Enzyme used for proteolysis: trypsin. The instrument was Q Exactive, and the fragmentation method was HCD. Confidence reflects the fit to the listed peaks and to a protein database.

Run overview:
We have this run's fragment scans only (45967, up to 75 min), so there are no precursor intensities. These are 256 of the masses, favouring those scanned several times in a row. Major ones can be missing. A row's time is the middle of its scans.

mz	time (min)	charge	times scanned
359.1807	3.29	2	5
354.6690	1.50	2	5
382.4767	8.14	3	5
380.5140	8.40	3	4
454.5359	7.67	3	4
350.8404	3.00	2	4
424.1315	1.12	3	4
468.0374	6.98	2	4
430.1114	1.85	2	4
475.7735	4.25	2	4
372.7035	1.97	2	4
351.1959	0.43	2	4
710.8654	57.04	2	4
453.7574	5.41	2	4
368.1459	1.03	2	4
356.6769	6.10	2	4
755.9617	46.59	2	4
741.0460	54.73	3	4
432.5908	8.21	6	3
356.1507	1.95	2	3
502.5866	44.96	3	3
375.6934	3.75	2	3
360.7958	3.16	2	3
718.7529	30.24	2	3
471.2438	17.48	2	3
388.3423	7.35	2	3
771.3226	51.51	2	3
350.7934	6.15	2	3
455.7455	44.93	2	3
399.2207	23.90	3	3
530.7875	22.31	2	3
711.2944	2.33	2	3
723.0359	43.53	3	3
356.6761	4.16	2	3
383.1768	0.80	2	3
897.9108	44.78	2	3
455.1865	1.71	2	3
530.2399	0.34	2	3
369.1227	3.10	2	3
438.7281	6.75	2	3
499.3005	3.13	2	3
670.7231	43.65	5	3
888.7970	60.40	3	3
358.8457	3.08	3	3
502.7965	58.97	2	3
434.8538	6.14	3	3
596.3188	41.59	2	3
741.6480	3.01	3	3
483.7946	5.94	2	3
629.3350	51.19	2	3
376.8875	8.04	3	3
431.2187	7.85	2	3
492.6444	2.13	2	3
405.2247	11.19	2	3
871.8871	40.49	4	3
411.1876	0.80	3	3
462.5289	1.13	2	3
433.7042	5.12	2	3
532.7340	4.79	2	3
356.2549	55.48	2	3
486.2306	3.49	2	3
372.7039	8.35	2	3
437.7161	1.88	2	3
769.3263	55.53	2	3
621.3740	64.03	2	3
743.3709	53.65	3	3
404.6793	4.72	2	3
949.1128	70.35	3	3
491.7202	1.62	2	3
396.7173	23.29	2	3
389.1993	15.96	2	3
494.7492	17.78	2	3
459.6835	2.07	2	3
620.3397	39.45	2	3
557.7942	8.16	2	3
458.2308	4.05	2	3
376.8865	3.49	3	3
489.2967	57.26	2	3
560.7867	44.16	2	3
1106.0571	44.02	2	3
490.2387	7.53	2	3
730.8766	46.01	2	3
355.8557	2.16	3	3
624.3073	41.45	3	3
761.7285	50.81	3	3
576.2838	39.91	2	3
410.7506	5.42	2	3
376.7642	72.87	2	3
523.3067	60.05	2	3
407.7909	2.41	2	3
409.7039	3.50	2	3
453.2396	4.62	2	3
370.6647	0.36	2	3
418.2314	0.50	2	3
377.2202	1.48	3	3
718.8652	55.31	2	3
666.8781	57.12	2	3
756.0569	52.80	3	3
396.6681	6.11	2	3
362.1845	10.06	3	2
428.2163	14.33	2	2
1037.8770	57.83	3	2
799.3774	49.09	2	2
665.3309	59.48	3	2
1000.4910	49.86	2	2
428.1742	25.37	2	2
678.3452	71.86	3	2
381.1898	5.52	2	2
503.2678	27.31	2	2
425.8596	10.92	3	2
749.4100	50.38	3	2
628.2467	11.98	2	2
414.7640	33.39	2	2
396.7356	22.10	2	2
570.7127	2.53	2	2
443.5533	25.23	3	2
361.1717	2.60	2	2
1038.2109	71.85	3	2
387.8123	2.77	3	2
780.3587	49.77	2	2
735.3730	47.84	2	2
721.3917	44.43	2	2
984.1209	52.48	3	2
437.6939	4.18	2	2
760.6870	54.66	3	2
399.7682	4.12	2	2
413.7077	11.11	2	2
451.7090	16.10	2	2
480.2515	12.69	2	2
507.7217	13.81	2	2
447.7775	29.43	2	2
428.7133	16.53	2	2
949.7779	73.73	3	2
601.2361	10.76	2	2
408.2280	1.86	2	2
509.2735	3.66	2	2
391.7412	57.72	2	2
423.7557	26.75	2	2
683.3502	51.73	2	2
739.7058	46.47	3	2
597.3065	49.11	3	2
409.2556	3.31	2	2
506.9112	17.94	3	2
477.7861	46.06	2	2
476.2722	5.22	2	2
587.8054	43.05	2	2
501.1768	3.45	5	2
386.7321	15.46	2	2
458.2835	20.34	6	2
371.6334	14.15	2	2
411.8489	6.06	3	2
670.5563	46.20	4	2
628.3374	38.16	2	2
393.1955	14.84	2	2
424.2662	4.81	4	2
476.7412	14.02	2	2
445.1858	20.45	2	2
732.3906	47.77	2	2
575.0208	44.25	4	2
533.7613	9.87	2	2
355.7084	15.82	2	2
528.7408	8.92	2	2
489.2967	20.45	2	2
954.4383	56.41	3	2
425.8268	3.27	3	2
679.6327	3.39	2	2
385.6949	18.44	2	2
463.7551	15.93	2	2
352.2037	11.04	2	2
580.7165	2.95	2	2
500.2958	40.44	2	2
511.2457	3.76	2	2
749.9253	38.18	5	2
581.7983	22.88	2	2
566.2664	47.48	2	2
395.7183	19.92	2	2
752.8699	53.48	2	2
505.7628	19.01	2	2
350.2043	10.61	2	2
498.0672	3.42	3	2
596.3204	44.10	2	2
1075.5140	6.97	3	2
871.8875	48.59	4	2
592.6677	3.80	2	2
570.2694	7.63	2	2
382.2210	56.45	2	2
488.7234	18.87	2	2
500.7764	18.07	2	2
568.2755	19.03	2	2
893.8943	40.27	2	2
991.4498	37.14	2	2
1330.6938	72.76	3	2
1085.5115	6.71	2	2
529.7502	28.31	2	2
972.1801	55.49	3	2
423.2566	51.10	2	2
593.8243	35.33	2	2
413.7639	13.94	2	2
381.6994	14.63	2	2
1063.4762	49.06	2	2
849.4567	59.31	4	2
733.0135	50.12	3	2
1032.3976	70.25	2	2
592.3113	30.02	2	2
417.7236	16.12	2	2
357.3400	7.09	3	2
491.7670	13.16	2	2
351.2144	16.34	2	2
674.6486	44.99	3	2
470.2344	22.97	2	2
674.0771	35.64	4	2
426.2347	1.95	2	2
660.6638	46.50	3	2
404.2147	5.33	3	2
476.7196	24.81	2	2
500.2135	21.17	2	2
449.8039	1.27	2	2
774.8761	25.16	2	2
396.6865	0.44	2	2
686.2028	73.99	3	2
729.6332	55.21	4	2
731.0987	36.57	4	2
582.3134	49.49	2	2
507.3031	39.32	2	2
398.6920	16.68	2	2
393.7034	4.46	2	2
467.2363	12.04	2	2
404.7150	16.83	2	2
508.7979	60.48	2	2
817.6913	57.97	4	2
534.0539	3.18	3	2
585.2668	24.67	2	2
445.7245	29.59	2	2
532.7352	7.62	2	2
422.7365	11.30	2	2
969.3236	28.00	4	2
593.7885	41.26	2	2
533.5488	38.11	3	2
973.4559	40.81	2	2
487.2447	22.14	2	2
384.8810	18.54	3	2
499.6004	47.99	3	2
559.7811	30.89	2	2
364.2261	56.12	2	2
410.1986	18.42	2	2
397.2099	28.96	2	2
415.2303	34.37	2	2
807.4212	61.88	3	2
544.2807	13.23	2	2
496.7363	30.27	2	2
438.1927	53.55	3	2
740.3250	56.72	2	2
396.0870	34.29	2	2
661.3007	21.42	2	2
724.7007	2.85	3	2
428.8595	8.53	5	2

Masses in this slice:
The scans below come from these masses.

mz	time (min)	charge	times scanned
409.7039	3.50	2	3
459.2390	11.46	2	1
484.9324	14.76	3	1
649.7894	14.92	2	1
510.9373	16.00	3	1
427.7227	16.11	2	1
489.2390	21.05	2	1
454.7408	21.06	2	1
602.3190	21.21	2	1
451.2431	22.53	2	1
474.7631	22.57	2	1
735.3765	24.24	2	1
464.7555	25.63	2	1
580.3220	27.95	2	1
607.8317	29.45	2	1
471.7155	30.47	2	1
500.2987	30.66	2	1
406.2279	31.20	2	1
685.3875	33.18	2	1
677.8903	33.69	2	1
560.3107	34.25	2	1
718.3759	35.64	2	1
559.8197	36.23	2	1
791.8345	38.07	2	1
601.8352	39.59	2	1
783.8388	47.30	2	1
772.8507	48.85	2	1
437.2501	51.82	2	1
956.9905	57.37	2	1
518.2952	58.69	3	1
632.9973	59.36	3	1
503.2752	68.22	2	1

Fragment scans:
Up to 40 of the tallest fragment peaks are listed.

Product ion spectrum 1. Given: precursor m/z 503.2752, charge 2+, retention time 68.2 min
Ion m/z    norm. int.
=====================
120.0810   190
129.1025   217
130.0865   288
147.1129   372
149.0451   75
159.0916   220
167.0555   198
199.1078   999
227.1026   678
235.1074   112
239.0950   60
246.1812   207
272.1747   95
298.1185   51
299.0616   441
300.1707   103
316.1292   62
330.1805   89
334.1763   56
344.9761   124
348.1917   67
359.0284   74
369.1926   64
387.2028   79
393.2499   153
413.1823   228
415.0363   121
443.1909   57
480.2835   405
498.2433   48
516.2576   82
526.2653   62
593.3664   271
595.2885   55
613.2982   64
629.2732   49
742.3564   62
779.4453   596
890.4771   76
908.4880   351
Peak assignments: {"120.08": "imm F", "129.10": "y1-H2O", "130.09": "y1-NH3", "147.11": "y1", "159.09": "imm W", "199.11": "a2", "227.10": "b2", "235.11": "int SF", "246.18": "y2", "272.17": "int WL-CO", "298.12": "int EW-H2O", "300.17": "int WL", "316.13": "int EW", "330.18": "int LSF-H2O", "334.18": "int SFV", "348.19": "int LSF", "369.19": "int WLS-H2O", "387.20": "int WLS", "393.25": "y3", "413.18": "b3", "480.28": "y4", "526.27": "b4", "593.37": "y5", "595.29": "b5-H2O", "613.30": "b5", "742.36": "b6-H2O", "779.45": "y6", "890.48": "y7-H2O", "908.49": "y7"}
Peptide: PEWLSFVK, 99%

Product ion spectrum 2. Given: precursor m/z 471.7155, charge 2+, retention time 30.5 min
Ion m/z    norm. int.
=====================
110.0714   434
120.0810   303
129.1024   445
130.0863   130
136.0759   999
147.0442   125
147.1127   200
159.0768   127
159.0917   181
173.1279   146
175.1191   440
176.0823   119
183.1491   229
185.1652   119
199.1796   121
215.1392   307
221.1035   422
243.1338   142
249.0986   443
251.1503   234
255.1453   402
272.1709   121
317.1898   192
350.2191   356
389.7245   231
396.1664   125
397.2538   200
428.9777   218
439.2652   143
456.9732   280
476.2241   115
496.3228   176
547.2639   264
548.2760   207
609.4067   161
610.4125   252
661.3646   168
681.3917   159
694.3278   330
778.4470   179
Peak assignments: {"110.07": "imm H", "120.08": "imm F", "159.09": "imm W", "175.12": "y1", "221.10": "a2", "249.10": "b2", "396.17": "b3", "476.22": "y3", "547.26": "y4", "694.33": "y5"}
Peptide: (pyro)-QHFAWDR, 95%

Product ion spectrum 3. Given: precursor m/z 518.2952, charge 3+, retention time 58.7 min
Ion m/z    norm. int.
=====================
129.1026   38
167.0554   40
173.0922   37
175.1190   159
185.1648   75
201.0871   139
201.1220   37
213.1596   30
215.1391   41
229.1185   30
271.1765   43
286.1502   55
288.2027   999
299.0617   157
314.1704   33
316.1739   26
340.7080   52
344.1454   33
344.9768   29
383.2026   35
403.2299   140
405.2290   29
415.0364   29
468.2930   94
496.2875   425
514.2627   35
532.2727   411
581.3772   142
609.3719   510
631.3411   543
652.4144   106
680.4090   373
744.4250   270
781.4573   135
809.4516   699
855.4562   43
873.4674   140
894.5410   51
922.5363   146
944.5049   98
Peak assignments: {"173.09": "int AE-CO", "175.12": "y1", "185.16": "int LV-CO", "201.09": "int AE", "201.12": "int VE-CO", "213.16": "int LV", "229.12": "int VE", "271.18": "y2-NH3", "286.15": "b2", "288.20": "y2", "314.17": "int LAE", "316.17": "y5^2", "340.71": "b6^2", "344.15": "int VED", "383.20": "b3", "403.23": "y3", "405.23": "b7^2", "468.29": "a4", "496.29": "b4", "514.26": "y4-H2O", "532.27": "y4", "581.38": "a5", "609.37": "b5", "631.34": "y5", "652.41": "a6", "680.41": "b6", "744.43": "y6", "781.46": "a7", "809.45": "b7", "855.46": "y7-H2O", "873.47": "y7", "894.54": "a8", "922.54": "b8", "944.50": "y8"}
Peptide: REPLLAELVEDIR, 99%

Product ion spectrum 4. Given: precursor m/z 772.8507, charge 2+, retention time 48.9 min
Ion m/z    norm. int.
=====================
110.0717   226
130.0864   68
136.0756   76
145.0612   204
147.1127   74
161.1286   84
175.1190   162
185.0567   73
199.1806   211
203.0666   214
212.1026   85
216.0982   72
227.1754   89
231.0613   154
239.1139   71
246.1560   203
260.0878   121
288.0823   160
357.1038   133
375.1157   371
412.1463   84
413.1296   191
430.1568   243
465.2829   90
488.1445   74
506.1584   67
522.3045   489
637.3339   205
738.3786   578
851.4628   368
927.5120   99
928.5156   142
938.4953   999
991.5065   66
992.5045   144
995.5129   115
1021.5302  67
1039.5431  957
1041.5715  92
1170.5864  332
Peak assignments: {"136.08": "imm Y", "145.06": "b2", "175.12": "y1", "203.07": "int DD-CO", "231.06": "int DD", "246.16": "y2", "260.09": "b3", "288.08": "int GDD", "357.10": "b4-H2O", "375.12": "b4", "488.14": "b5-H2O", "506.16": "b5", "522.30": "y4", "637.33": "y5", "738.38": "y6", "851.46": "y7", "938.50": "y8", "1021.53": "y9-H2O", "1039.54": "y9", "1170.59": "y10"}
Peptide: SGDDMTSLTDYIAR, 99%

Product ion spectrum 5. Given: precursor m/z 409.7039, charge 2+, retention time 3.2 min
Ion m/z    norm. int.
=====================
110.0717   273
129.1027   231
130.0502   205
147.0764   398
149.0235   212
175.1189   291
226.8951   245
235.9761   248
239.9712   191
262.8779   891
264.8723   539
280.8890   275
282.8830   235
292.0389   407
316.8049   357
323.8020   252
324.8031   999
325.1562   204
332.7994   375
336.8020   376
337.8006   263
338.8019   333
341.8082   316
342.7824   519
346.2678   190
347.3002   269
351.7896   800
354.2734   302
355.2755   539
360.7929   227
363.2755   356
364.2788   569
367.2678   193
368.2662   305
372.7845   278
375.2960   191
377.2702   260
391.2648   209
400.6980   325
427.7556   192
Peak assignments: {"175.12": "y1", "400.70": "parent-H2O^2"}
Peptide: QAEEVSR, 60%

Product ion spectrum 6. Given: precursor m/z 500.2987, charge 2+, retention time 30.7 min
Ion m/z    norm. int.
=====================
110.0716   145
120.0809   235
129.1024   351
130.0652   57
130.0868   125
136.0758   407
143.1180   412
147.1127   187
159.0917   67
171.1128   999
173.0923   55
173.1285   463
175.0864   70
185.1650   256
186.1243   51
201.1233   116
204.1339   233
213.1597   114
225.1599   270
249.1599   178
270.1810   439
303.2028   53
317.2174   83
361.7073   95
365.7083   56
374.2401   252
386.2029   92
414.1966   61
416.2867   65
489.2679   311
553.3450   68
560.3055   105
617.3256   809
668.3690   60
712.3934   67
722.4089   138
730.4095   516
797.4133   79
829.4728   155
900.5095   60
Peak assignments: {"129.10": "y1-H2O", "130.09": "y1-NH3", "143.12": "a2", "147.11": "y1", "171.11": "b2", "185.17": "int VL-CO", "186.12": "y2-H2O", "204.13": "y2", "213.16": "int VL", "270.18": "b3", "317.22": "y3", "365.71": "y8^2", "374.24": "y4", "489.27": "y5", "560.31": "y6", "617.33": "y7", "730.41": "y8", "829.47": "y9", "900.51": "y10"}
Peptide: VAVLGAN(deam)GIGK, 99%

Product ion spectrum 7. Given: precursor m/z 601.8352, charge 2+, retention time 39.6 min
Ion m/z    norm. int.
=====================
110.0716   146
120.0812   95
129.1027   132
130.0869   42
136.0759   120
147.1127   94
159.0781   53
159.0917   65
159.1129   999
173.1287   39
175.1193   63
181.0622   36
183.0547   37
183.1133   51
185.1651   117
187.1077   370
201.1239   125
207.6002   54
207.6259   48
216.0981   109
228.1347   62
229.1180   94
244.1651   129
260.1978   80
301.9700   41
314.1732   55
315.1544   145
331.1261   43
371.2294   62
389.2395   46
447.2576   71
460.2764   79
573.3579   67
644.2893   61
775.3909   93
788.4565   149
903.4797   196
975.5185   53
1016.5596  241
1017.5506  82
Peak assignments: {"129.10": "y1-H2O", "130.09": "y1-NH3", "147.11": "y1", "159.11": "a2", "187.11": "b2", "201.12": "int LD-CO", "216.10": "int SQ", "229.12": "int LD", "260.20": "y2", "314.17": "int LAE", "331.13": "int DSQ", "371.23": "y3-H2O", "389.24": "y3", "460.28": "y4", "573.36": "y5", "788.46": "y7", "903.48": "y8", "1016.56": "y9"}
Peptide: SVLDSQLAEIK, 99%

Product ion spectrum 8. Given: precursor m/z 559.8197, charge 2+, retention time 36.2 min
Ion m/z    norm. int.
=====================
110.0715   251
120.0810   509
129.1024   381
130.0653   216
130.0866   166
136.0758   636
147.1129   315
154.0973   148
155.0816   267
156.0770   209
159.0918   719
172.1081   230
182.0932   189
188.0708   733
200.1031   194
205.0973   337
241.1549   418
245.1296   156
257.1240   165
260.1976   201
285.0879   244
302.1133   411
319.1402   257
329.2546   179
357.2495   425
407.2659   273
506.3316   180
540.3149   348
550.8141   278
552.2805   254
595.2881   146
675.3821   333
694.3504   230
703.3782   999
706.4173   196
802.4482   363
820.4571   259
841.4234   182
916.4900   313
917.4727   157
Peak assignments: {"120.08": "imm F", "129.10": "y1-H2O", "130.09": "y1-NH3", "147.11": "y1", "172.11": "a2", "182.09": "b2-H2O", "200.10": "b2", "260.20": "y2", "407.27": "y3", "506.33": "y4", "550.81": "parent-H2O^2", "595.29": "b6-H2O", "694.35": "b7-H2O", "706.42": "y6", "802.45": "y7-H2O", "820.46": "y7", "841.42": "b8-H2O"}
Peptide: QAVNAEVFLK, 90%

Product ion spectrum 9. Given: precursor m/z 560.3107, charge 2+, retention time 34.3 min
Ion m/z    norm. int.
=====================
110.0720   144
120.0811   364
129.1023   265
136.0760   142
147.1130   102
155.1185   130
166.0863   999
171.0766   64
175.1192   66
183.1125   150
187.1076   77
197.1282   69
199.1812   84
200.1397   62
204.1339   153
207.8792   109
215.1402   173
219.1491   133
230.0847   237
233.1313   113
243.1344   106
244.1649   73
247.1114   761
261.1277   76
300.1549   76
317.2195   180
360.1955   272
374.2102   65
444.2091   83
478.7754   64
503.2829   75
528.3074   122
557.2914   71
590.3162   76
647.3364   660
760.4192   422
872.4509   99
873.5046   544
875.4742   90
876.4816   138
Peak assignments: {"129.10": "y1-H2O", "147.11": "y1", "183.11": "b2-CH4SO", "187.11": "y2-NH3", "204.13": "y2", "215.14": "int EL-CO", "233.13": "int M(ox)L-CO", "243.13": "int EL", "247.11": "b2", "261.13": "int M(ox)L", "300.15": "int GEL", "317.22": "y3", "360.20": "b3", "374.21": "int M(ox)LL", "503.28": "y5", "528.31": "parent-CH4SO^2", "590.32": "y6", "647.34": "y7", "760.42": "y8", "873.50": "y9"}
Peptide: VM(ox)LLGSGELGK, 99%

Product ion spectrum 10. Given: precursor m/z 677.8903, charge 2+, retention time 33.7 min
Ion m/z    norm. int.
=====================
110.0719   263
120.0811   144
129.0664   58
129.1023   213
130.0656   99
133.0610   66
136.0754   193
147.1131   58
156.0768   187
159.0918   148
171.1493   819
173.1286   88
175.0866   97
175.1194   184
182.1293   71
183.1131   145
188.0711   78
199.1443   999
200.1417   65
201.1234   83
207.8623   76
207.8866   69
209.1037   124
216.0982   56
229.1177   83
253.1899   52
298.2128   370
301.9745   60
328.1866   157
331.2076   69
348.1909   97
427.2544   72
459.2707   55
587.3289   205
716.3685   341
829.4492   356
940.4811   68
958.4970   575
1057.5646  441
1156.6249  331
Peak assignments: {"171.15": "a2", "175.12": "y1", "199.14": "b2", "201.12": "int VE-CO", "229.12": "int VE", "298.21": "b3", "328.19": "int VVE", "331.21": "y3", "427.25": "int VVVE", "459.27": "y4", "587.33": "y5", "716.37": "y6", "829.45": "y7", "940.48": "y8-H2O", "958.50": "y8", "1057.56": "y9", "1156.62": "y10"}
Peptide: VVVVEIEQQGVR, 99%

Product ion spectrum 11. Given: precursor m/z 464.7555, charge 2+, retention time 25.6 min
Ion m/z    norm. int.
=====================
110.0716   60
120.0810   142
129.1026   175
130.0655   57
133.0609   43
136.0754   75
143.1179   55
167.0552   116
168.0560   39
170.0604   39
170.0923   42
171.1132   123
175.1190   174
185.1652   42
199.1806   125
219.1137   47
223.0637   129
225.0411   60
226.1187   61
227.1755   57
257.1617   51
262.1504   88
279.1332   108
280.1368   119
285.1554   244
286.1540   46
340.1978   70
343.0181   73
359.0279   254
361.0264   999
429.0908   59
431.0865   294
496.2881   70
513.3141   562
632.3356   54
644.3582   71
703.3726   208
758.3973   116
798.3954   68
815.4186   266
Peak assignments: {"143.12": "a2", "171.11": "b2", "175.12": "y1", "257.16": "y4^2", "285.16": "b3", "496.29": "y4-NH3", "513.31": "y4", "644.36": "y5", "758.40": "y6", "798.40": "y7-NH3", "815.42": "y7"}
Peptide: LGNMPQIR, 99%

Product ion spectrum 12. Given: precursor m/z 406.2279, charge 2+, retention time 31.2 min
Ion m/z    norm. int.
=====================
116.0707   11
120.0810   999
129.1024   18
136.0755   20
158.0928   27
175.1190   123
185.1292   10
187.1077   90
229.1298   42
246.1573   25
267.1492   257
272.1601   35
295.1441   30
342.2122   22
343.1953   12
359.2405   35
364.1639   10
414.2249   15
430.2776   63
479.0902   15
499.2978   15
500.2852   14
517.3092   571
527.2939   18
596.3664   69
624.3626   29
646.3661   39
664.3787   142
Peak assignments: {"120.08": "imm F", "158.09": "y1-NH3", "175.12": "y1", "185.13": "int AL", "229.13": "y2-NH3", "246.16": "y2", "267.15": "a2", "272.16": "int SAL", "295.14": "b2", "342.21": "y3-NH3", "343.20": "int SALA", "359.24": "y3", "364.16": "b3-H2O", "430.28": "y4", "499.30": "y5-H2O", "500.29": "y5-NH3", "517.31": "y5", "646.37": "y6-H2O", "664.38": "y6"}
Peptide: FFSALAR, 99%

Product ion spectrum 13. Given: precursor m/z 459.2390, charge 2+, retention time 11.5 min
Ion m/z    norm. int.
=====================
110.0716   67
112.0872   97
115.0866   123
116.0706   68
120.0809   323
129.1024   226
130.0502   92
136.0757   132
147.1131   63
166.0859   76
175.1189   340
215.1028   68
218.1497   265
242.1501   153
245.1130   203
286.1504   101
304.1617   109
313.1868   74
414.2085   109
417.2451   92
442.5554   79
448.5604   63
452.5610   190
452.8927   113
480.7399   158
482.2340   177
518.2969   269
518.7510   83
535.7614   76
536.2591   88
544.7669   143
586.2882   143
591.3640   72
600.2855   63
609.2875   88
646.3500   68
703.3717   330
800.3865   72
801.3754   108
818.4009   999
Peak assignments: {"112.09": "imm R-NH3", "175.12": "y1", "215.10": "b2", "286.15": "y2-H2O", "304.16": "y2", "417.25": "y3", "518.30": "y4", "646.35": "y5", "703.37": "y6", "800.39": "y7-H2O", "801.38": "y7-NH3", "818.40": "y7"}
Peptide: VN(deam)GQTIER, 99%

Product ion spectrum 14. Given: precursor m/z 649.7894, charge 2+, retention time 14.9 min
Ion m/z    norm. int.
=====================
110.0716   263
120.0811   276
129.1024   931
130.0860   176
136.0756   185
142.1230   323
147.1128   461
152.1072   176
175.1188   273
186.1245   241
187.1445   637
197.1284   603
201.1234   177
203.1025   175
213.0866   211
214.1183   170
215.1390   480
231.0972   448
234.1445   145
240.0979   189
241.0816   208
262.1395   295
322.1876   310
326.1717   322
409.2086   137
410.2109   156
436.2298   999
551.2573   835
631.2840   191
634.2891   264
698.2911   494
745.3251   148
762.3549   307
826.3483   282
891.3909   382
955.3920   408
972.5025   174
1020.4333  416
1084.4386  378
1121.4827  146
Peak assignments: {"120.08": "imm F", "175.12": "y1", "187.14": "a2", "197.13": "b2-H2O", "203.10": "int TE-CO", "213.09": "int TE-H2O", "215.14": "b2", "231.10": "int TE", "322.19": "y2", "326.17": "b3-H2O", "436.23": "y3", "551.26": "y4", "634.29": "y5-CH4SO", "698.29": "y5", "762.35": "y6-CH4SO", "826.35": "y6", "891.39": "y7-CH4SO", "955.39": "y7", "1020.43": "y8-CH4SO", "1084.44": "y8", "1121.48": "y9-CH4SO"}
Peptide: LTEEQM(ox)N(deam)NFR, 90% / LTEEQM(ox)NN(deam)FR, 10%

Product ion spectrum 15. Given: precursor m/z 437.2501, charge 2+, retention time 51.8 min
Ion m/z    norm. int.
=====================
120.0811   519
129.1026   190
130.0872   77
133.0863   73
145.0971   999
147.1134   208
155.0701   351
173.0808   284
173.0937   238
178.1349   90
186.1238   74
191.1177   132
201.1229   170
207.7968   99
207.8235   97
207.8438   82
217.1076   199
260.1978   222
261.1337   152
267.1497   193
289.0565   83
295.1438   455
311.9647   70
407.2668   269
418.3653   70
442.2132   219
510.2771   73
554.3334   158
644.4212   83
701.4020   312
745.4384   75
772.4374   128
Peak assignments: {"120.08": "imm F", "129.10": "y1-H2O", "130.09": "y1-NH3", "145.10": "a2", "147.11": "y1", "173.09": "b2", "260.20": "y2", "267.15": "int FF-CO", "295.14": "int FF", "407.27": "y3", "442.21": "int FFF", "554.33": "y4", "701.40": "y5", "772.44": "y6"}
Peptide: TAFFFLK, 99%

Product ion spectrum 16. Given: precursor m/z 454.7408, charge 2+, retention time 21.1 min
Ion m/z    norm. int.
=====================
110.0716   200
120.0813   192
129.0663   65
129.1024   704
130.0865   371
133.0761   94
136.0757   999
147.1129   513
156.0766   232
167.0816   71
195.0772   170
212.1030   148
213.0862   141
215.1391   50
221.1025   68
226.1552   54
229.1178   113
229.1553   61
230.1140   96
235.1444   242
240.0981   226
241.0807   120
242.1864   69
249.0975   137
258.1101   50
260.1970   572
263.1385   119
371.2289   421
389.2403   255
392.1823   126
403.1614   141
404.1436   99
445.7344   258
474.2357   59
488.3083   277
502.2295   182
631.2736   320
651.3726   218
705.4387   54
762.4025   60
Peak assignments: {"129.10": "y1-H2O", "130.09": "y1-NH3", "136.08": "imm Y", "147.11": "y1", "229.12": "int VE", "230.11": "a2", "235.14": "int YV-CO", "240.10": "b2-H2O", "241.08": "b2-NH3", "242.19": "y2-H2O", "258.11": "b2", "260.20": "y2", "263.14": "int YV", "371.23": "y3-H2O", "389.24": "y3", "392.18": "int EYV", "403.16": "b3-H2O", "404.14": "b3-NH3", "445.73": "parent-H2O^2", "488.31": "y4", "502.23": "b4-H2O", "631.27": "b5-H2O", "651.37": "y5", "762.40": "y6-H2O"}
Peptide: QEYVELK, 99%

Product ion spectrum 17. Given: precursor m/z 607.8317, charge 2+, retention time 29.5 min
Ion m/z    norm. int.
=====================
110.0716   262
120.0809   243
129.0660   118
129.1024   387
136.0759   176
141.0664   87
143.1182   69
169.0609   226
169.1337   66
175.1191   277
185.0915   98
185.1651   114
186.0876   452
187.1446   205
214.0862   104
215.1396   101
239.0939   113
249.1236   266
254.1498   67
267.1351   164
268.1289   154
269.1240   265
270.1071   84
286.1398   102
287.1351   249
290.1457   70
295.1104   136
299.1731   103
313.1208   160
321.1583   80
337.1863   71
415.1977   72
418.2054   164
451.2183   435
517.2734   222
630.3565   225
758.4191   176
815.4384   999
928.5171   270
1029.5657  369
Peak assignments: {"169.06": "b2-NH3", "175.12": "y1", "186.09": "b2", "187.14": "int TL-CO", "215.14": "int TL", "269.12": "b3-H2O", "270.11": "b3-NH3", "287.14": "b3", "290.15": "y2", "299.17": "int LGQ", "418.21": "y3", "517.27": "y4", "630.36": "y5", "758.42": "y6", "815.44": "y7", "928.52": "y8", "1029.57": "y9"}
Peptide: GQTLGQLVQDR, 99%

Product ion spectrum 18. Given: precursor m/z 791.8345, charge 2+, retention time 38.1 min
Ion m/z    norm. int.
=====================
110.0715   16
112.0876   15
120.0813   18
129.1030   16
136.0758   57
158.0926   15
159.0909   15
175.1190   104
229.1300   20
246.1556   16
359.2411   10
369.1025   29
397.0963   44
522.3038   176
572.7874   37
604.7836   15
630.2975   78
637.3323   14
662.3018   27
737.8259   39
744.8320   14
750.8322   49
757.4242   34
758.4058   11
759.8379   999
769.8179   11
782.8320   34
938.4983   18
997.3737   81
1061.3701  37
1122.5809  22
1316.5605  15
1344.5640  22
Relative to scan 4, the neutral mass is about 37.97 Da heavier. The peaks in common include scan 4's y1, y2, y4, y5 and y8.
Peak assignments: {"112.09": "imm R-NH3", "136.08": "imm Y", "158.09": "y1-NH3", "175.12": "y1", "229.13": "y2-NH3", "246.16": "y2", "359.24": "y3", "369.10": "a4", "397.10": "b4", "522.30": "y4", "637.33": "y5", "759.84": "parent-CH4SO^2", "782.83": "parent-H2O^2", "938.50": "y8", "997.37": "b10-CH4SO", "1061.37": "b10", "1122.58": "y10-CH4SO", "1344.56": "b13-CH4SO"}
Peptide: SGDDM(ox)TSLTDYIAR and a sodium ion in place of a proton (+21.982 Da), position not fixed by the fragments, 90%

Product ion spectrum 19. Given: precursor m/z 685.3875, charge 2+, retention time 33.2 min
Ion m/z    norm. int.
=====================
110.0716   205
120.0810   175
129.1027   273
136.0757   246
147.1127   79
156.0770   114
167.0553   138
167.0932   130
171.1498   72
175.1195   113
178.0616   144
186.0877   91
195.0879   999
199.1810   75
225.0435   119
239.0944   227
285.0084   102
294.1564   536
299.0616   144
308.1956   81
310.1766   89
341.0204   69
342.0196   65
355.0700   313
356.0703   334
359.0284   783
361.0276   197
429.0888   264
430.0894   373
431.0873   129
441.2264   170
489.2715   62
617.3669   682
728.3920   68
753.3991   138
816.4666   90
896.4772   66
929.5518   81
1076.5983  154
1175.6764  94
Peak assignments: {"110.07": "imm H", "120.08": "imm F", "129.10": "y1-H2O", "136.08": "imm Y", "147.11": "y1", "167.09": "a2", "195.09": "b2", "294.16": "b3", "308.20": "int PPL", "310.18": "y2", "441.23": "b4", "617.37": "y5", "728.39": "y6-NH3", "753.40": "b7", "816.47": "y7", "929.55": "y8", "1076.60": "y9", "1175.68": "y10"}
Peptide: GHVFIAQPPLYK, 99%

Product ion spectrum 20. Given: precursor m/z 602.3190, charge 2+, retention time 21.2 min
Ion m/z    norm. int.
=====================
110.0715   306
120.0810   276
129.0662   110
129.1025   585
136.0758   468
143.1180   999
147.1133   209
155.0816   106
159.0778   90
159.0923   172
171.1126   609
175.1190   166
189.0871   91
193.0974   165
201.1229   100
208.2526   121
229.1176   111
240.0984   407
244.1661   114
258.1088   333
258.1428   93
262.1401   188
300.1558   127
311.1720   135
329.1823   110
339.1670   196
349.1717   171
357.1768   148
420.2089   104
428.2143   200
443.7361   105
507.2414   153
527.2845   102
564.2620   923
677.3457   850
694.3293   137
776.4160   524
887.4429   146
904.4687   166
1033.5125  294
Peak assignments: {"129.10": "y1-H2O", "143.12": "a2", "147.11": "y1", "159.08": "int SA", "171.11": "b2", "201.12": "int VE-CO", "229.12": "int VE", "240.10": "int EQ-H2O", "258.11": "int EQ", "258.14": "int LGS", "262.14": "y2", "300.16": "b3", "329.18": "int LGSA", "339.17": "int VEQ-H2O", "349.17": "y3", "357.18": "int VEQ", "420.21": "y4", "428.21": "b4", "443.74": "y9-H2O^2", "507.24": "y5", "527.28": "b5", "564.26": "y6", "677.35": "y7", "776.42": "y8", "887.44": "y9-NH3", "904.47": "y9", "1033.51": "y10"}
Peptide: AVEQVLGSASDK, 99%

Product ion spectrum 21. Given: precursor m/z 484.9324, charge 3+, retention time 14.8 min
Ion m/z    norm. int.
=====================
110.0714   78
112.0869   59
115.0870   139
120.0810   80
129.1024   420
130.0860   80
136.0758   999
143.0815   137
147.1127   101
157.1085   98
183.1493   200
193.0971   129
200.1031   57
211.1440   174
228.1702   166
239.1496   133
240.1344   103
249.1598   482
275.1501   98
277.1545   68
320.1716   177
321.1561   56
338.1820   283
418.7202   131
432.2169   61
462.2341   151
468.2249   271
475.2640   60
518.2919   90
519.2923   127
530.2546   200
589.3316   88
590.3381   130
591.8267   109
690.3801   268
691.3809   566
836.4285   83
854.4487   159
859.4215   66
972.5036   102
Peak assignments: {"115.09": "a2", "129.10": "y1-H2O", "130.09": "y1-NH3", "143.08": "b2", "147.11": "y1", "530.25": "y5", "591.83": "y11^2", "690.38": "b7-H2O", "691.38": "y13^2", "859.42": "y8", "972.50": "y9"}
Peptide: AAQPLLNSKPN(deam)GNK, 65% / AAQPLLNSKPNGN(deam)K, 15%

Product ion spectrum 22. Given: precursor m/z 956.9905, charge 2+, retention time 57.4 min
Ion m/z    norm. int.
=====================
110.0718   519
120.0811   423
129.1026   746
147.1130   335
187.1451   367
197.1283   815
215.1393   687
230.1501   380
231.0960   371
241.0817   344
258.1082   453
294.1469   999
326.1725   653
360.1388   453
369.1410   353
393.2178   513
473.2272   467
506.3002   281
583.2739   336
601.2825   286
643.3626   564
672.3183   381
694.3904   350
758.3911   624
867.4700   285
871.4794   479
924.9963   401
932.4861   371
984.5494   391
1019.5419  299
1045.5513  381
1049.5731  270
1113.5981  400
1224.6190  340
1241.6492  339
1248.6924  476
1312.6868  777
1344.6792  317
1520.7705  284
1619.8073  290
Peak assignments: {"110.07": "imm H", "129.10": "y1-H2O", "147.11": "y1", "187.15": "a2", "197.13": "b2-H2O", "215.14": "b2", "230.15": "y2-CH4SO", "231.10": "int TE", "258.11": "int EQ", "294.15": "y2", "326.17": "b3-H2O", "360.14": "int TEE", "393.22": "y3", "473.23": "b4", "506.30": "y4", "583.27": "b5-H2O", "601.28": "b5", "643.36": "y5", "672.32": "b6", "694.39": "y6-CH4SO", "758.39": "y6", "871.48": "y7", "984.55": "y8", "1113.60": "y9", "1224.62": "y10-NH3", "1241.65": "y10", "1248.69": "y11-CH4SO", "1312.69": "y11", "1520.77": "b13", "1619.81": "b14"}
Peptide: LTEEQAQELIDHLVM(ox)K, 99%

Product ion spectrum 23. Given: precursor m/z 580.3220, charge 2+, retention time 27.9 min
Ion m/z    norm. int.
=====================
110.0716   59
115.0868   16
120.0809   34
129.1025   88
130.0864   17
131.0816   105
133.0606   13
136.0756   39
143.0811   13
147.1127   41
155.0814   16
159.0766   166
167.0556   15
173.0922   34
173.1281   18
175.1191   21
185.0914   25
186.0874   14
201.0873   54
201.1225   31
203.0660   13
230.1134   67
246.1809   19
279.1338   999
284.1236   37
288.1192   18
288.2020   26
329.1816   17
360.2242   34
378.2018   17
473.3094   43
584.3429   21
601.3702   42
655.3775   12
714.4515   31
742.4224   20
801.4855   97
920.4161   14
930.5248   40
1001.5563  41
Peak assignments: {"129.10": "y1-H2O", "130.09": "y1-NH3", "131.08": "a2", "147.11": "y1", "159.08": "b2", "230.11": "b3", "246.18": "y2", "288.12": "int AES", "329.18": "int SIQ", "360.22": "y3", "473.31": "y4", "584.34": "y5-NH3", "601.37": "y5", "714.45": "y6", "801.49": "y7", "930.52": "y8", "1001.56": "y9"}
Peptide: SAAESIQLNVK, 99%

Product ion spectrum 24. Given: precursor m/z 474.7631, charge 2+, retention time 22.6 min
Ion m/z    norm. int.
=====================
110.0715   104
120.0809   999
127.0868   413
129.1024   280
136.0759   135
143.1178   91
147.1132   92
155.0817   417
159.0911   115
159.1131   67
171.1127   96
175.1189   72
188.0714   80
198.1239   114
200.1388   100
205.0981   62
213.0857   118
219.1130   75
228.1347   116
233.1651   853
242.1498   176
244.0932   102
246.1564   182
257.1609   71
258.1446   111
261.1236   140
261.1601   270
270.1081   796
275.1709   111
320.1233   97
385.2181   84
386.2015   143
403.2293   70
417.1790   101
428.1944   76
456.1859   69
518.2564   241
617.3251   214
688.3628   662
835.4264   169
Peak assignments: {"120.08": "imm F", "129.10": "y1-H2O", "143.12": "int AV-CO", "147.11": "y1", "171.11": "int AV", "219.11": "int FA", "233.17": "a2", "244.09": "int DQ", "257.16": "y2-H2O", "258.14": "y2-NH3", "261.16": "b2", "275.17": "y2", "385.22": "y3-H2O", "386.20": "y3-NH3", "403.23": "y3", "518.26": "y4", "617.33": "y5", "688.36": "y6", "835.43": "y7"}
Peptide: LFAVDQQK, 99%

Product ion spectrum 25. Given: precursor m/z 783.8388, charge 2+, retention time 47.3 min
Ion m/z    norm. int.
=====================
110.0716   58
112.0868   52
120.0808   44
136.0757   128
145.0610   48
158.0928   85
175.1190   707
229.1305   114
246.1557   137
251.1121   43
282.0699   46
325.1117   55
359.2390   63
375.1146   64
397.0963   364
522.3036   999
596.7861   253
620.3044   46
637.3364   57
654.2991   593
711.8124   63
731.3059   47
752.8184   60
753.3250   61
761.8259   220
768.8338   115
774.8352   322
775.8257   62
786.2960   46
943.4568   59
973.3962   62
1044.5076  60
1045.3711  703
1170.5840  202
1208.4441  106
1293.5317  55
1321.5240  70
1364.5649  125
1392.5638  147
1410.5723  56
Relative to scan 18, the neutral mass is about 15.99 Da lighter. The peaks in common include that scan's b4, y1, y2, y3, y4 and y5. Shifted by that mass: that scan's b10 to 1045.37.
Peak assignments: {"112.09": "imm R-NH3", "136.08": "imm Y", "145.06": "b2", "158.09": "y1-NH3", "175.12": "y1", "229.13": "y2-NH3", "246.16": "y2", "282.07": "b3", "359.24": "y3", "397.10": "b4", "522.30": "y4", "620.30": "y5-NH3", "637.34": "y5", "711.81": "y12^2", "774.84": "parent-H2O^2", "1045.37": "b10", "1170.58": "y10", "1208.44": "b11", "1293.53": "a12", "1321.52": "b12", "1364.56": "a13", "1392.56": "b13"}
Peptide: SGDDMTSLTDYIAR plus a sodium ion in place of a proton (+21.982 Da), site not determined, 90%

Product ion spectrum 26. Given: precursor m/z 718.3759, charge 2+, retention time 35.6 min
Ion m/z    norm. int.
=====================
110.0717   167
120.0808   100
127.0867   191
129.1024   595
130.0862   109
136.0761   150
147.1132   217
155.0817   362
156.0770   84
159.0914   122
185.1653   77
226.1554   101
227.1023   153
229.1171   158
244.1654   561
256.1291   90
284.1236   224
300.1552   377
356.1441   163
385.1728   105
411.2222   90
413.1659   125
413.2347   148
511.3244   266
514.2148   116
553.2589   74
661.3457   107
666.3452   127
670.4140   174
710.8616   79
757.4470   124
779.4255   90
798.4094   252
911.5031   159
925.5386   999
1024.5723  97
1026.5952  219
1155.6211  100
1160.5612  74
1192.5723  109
Peak assignments: {"120.08": "imm F", "129.10": "y1-H2O", "130.09": "y1-NH3", "136.08": "imm Y", "147.11": "y1", "159.09": "imm W", "226.16": "y2-H2O", "244.17": "y2", "413.23": "y7^2", "511.32": "y5", "1160.56": "y10", "1192.57": "b10"}
Peptide: KFDGYWQPGLPK, 90%

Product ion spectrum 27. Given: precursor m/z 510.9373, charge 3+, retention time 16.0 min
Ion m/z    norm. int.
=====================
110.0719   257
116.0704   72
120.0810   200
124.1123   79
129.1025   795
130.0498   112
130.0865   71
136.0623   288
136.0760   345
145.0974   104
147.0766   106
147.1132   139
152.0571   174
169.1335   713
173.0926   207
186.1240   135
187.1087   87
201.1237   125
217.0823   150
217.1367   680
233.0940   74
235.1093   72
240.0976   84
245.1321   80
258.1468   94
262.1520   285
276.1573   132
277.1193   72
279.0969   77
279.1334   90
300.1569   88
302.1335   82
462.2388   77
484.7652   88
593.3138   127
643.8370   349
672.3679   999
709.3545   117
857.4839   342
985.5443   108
Peak assignments: {"217.14": "a2", "245.13": "b2", "262.15": "y2", "302.13": "int TAE", "484.77": "y9-NH3^2", "593.31": "y11^2", "643.84": "y12^2", "672.37": "y6", "709.35": "y13^2", "857.48": "y8", "985.54": "y9"}
Peptide: IMTAEQGKPLAESR, 99%

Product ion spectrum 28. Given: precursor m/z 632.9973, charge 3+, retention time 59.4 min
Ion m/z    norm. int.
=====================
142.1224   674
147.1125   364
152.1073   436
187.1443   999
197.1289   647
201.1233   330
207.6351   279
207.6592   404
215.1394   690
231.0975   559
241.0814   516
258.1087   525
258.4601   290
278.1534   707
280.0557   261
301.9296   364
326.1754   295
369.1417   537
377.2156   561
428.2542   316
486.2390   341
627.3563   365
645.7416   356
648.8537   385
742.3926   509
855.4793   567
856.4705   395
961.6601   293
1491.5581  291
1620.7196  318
Compared with scan 22, the neutral mass is about 16.00 Da lighter. The peaks in common include scan 22's b2 and y1. Shifted by that mass: scan 22's y2 to 278.15, y6 to 742.39, y7 to 855.48.
Peak assignments: {"147.11": "y1", "187.14": "a2", "197.13": "b2-H2O", "215.14": "b2", "231.10": "int TE", "258.11": "int EQ", "278.15": "y2", "326.18": "b3-H2O", "648.85": "y11^2", "742.39": "y6", "855.48": "y7"}
Peptide: LTEEQAQELIDHLVMK, 99%

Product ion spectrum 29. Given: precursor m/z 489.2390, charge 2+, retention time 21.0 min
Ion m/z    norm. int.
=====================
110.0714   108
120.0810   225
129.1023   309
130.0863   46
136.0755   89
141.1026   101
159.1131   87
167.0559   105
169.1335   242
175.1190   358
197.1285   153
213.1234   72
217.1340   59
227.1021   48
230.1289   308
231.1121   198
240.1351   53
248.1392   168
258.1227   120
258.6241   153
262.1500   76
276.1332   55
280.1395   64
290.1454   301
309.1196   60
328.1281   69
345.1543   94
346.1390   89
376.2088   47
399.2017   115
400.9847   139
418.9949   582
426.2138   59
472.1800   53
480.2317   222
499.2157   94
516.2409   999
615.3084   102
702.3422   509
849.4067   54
Peak assignments: {"120.08": "imm F", "169.13": "int VP-CO", "175.12": "y1", "197.13": "int VP", "227.10": "int PE", "248.14": "a2", "258.12": "b2-H2O", "258.62": "y4^2", "276.13": "b2", "290.15": "y2", "345.15": "b3-H2O", "346.14": "b3-NH3", "480.23": "parent-H2O^2", "499.22": "y4-NH3", "516.24": "y4", "615.31": "y5", "702.34": "y6", "849.41": "y7"}
Peptide: QFSVPEDR, 99%

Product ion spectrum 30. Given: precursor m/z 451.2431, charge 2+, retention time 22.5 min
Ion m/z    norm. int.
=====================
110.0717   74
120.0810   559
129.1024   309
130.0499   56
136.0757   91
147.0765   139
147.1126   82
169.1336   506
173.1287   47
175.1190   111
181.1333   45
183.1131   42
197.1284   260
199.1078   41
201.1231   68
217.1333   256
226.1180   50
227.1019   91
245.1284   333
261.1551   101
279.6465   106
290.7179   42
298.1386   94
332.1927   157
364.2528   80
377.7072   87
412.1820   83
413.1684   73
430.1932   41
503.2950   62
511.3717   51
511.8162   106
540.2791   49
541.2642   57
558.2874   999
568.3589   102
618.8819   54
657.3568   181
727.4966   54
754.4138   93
Peak assignments: {"120.08": "imm F", "129.10": "y1-H2O", "147.11": "y1", "169.13": "int PV-CO", "197.13": "int PV", "199.11": "int PE-CO", "217.13": "a2", "227.10": "int PE", "245.13": "b2", "261.16": "y2", "279.65": "y5^2", "298.14": "int PEA", "332.19": "y3", "377.71": "y7^2", "412.18": "int PEAN", "540.28": "y5-H2O", "541.26": "y5-NH3", "558.29": "y5", "657.36": "y6", "754.41": "y7"}
Peptide: FPVPEANK, 99%

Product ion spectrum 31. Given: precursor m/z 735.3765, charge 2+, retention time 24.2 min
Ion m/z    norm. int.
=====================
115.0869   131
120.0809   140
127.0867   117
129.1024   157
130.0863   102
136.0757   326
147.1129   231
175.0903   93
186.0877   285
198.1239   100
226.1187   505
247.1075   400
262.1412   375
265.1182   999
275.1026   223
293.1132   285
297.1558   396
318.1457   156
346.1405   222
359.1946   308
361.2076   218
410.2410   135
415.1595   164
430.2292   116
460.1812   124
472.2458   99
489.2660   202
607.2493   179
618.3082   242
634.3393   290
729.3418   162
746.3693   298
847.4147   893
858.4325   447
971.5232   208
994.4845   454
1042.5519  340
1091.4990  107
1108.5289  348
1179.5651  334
Peak assignments: {"129.10": "y1-H2O", "130.09": "y1-NH3", "147.11": "y1", "175.09": "a2", "262.14": "y2", "297.16": "int PQA", "359.19": "y3", "410.24": "int PQAI", "430.23": "y4", "634.34": "y13^2", "858.43": "y9", "971.52": "y10", "1042.55": "y11"}
Peptide: AMPQAIGAQATAPDK, 99%

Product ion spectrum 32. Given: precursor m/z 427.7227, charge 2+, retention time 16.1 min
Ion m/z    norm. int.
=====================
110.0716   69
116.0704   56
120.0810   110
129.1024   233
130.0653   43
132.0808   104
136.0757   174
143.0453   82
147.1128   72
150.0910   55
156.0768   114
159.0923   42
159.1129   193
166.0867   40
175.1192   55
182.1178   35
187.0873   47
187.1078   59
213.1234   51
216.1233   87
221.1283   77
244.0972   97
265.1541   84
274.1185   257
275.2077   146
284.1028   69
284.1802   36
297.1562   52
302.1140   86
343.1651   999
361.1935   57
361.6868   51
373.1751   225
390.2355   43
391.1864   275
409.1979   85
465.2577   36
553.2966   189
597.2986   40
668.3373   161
Peak assignments: {"120.08": "imm F", "159.11": "a2", "175.12": "y1", "187.11": "b2", "597.30": "y5", "668.34": "y6"}
Peptide: SVASFTSR, 90%

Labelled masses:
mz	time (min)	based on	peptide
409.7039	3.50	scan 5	QAEEVSR (uncertain)
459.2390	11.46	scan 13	VN(deam)GQTIER
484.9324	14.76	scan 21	AAQPLLNSKPN(deam)GNK (uncertain)
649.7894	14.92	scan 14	LTEEQM(ox)N(deam)NFR (site uncertain)
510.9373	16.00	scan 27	IMTAEQGKPLAESR
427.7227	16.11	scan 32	SVASFTSR
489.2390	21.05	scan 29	QFSVPEDR
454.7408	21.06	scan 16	QEYVELK
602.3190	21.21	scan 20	AVEQVLGSASDK
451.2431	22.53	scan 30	FPVPEANK
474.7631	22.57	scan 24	LFAVDQQK
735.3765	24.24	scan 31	AMPQAIGAQATAPDK
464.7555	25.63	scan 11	LGNMPQIR
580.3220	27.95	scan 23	SAAESIQLNVK
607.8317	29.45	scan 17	GQTLGQLVQDR
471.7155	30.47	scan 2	(pyro)-QHFAWDR
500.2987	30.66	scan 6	VAVLGAN(deam)GIGK
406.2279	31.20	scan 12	FFSALAR
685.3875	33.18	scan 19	GHVFIAQPPLYK
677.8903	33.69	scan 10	VVVVEIEQQGVR
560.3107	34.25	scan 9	VM(ox)LLGSGELGK
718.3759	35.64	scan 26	KFDGYWQPGLPK
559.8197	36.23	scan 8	QAVNAEVFLK
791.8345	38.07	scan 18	SGDDM(ox)TSLTDYIAR plus a sodium ion in place of a proton (+21.982 Da), site not determined
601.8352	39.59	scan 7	SVLDSQLAEIK
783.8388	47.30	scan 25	SGDDMTSLTDYIAR, carrying a sodium ion in place of a proton (+21.982 Da) at an undetermined site
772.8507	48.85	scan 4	SGDDMTSLTDYIAR
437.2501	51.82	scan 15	TAFFFLK
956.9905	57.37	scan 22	LTEEQAQELIDHLVM(ox)K
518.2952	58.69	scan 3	REPLLAELVEDIR
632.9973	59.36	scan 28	LTEEQAQELIDHLVMK
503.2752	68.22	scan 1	PEWLSFVK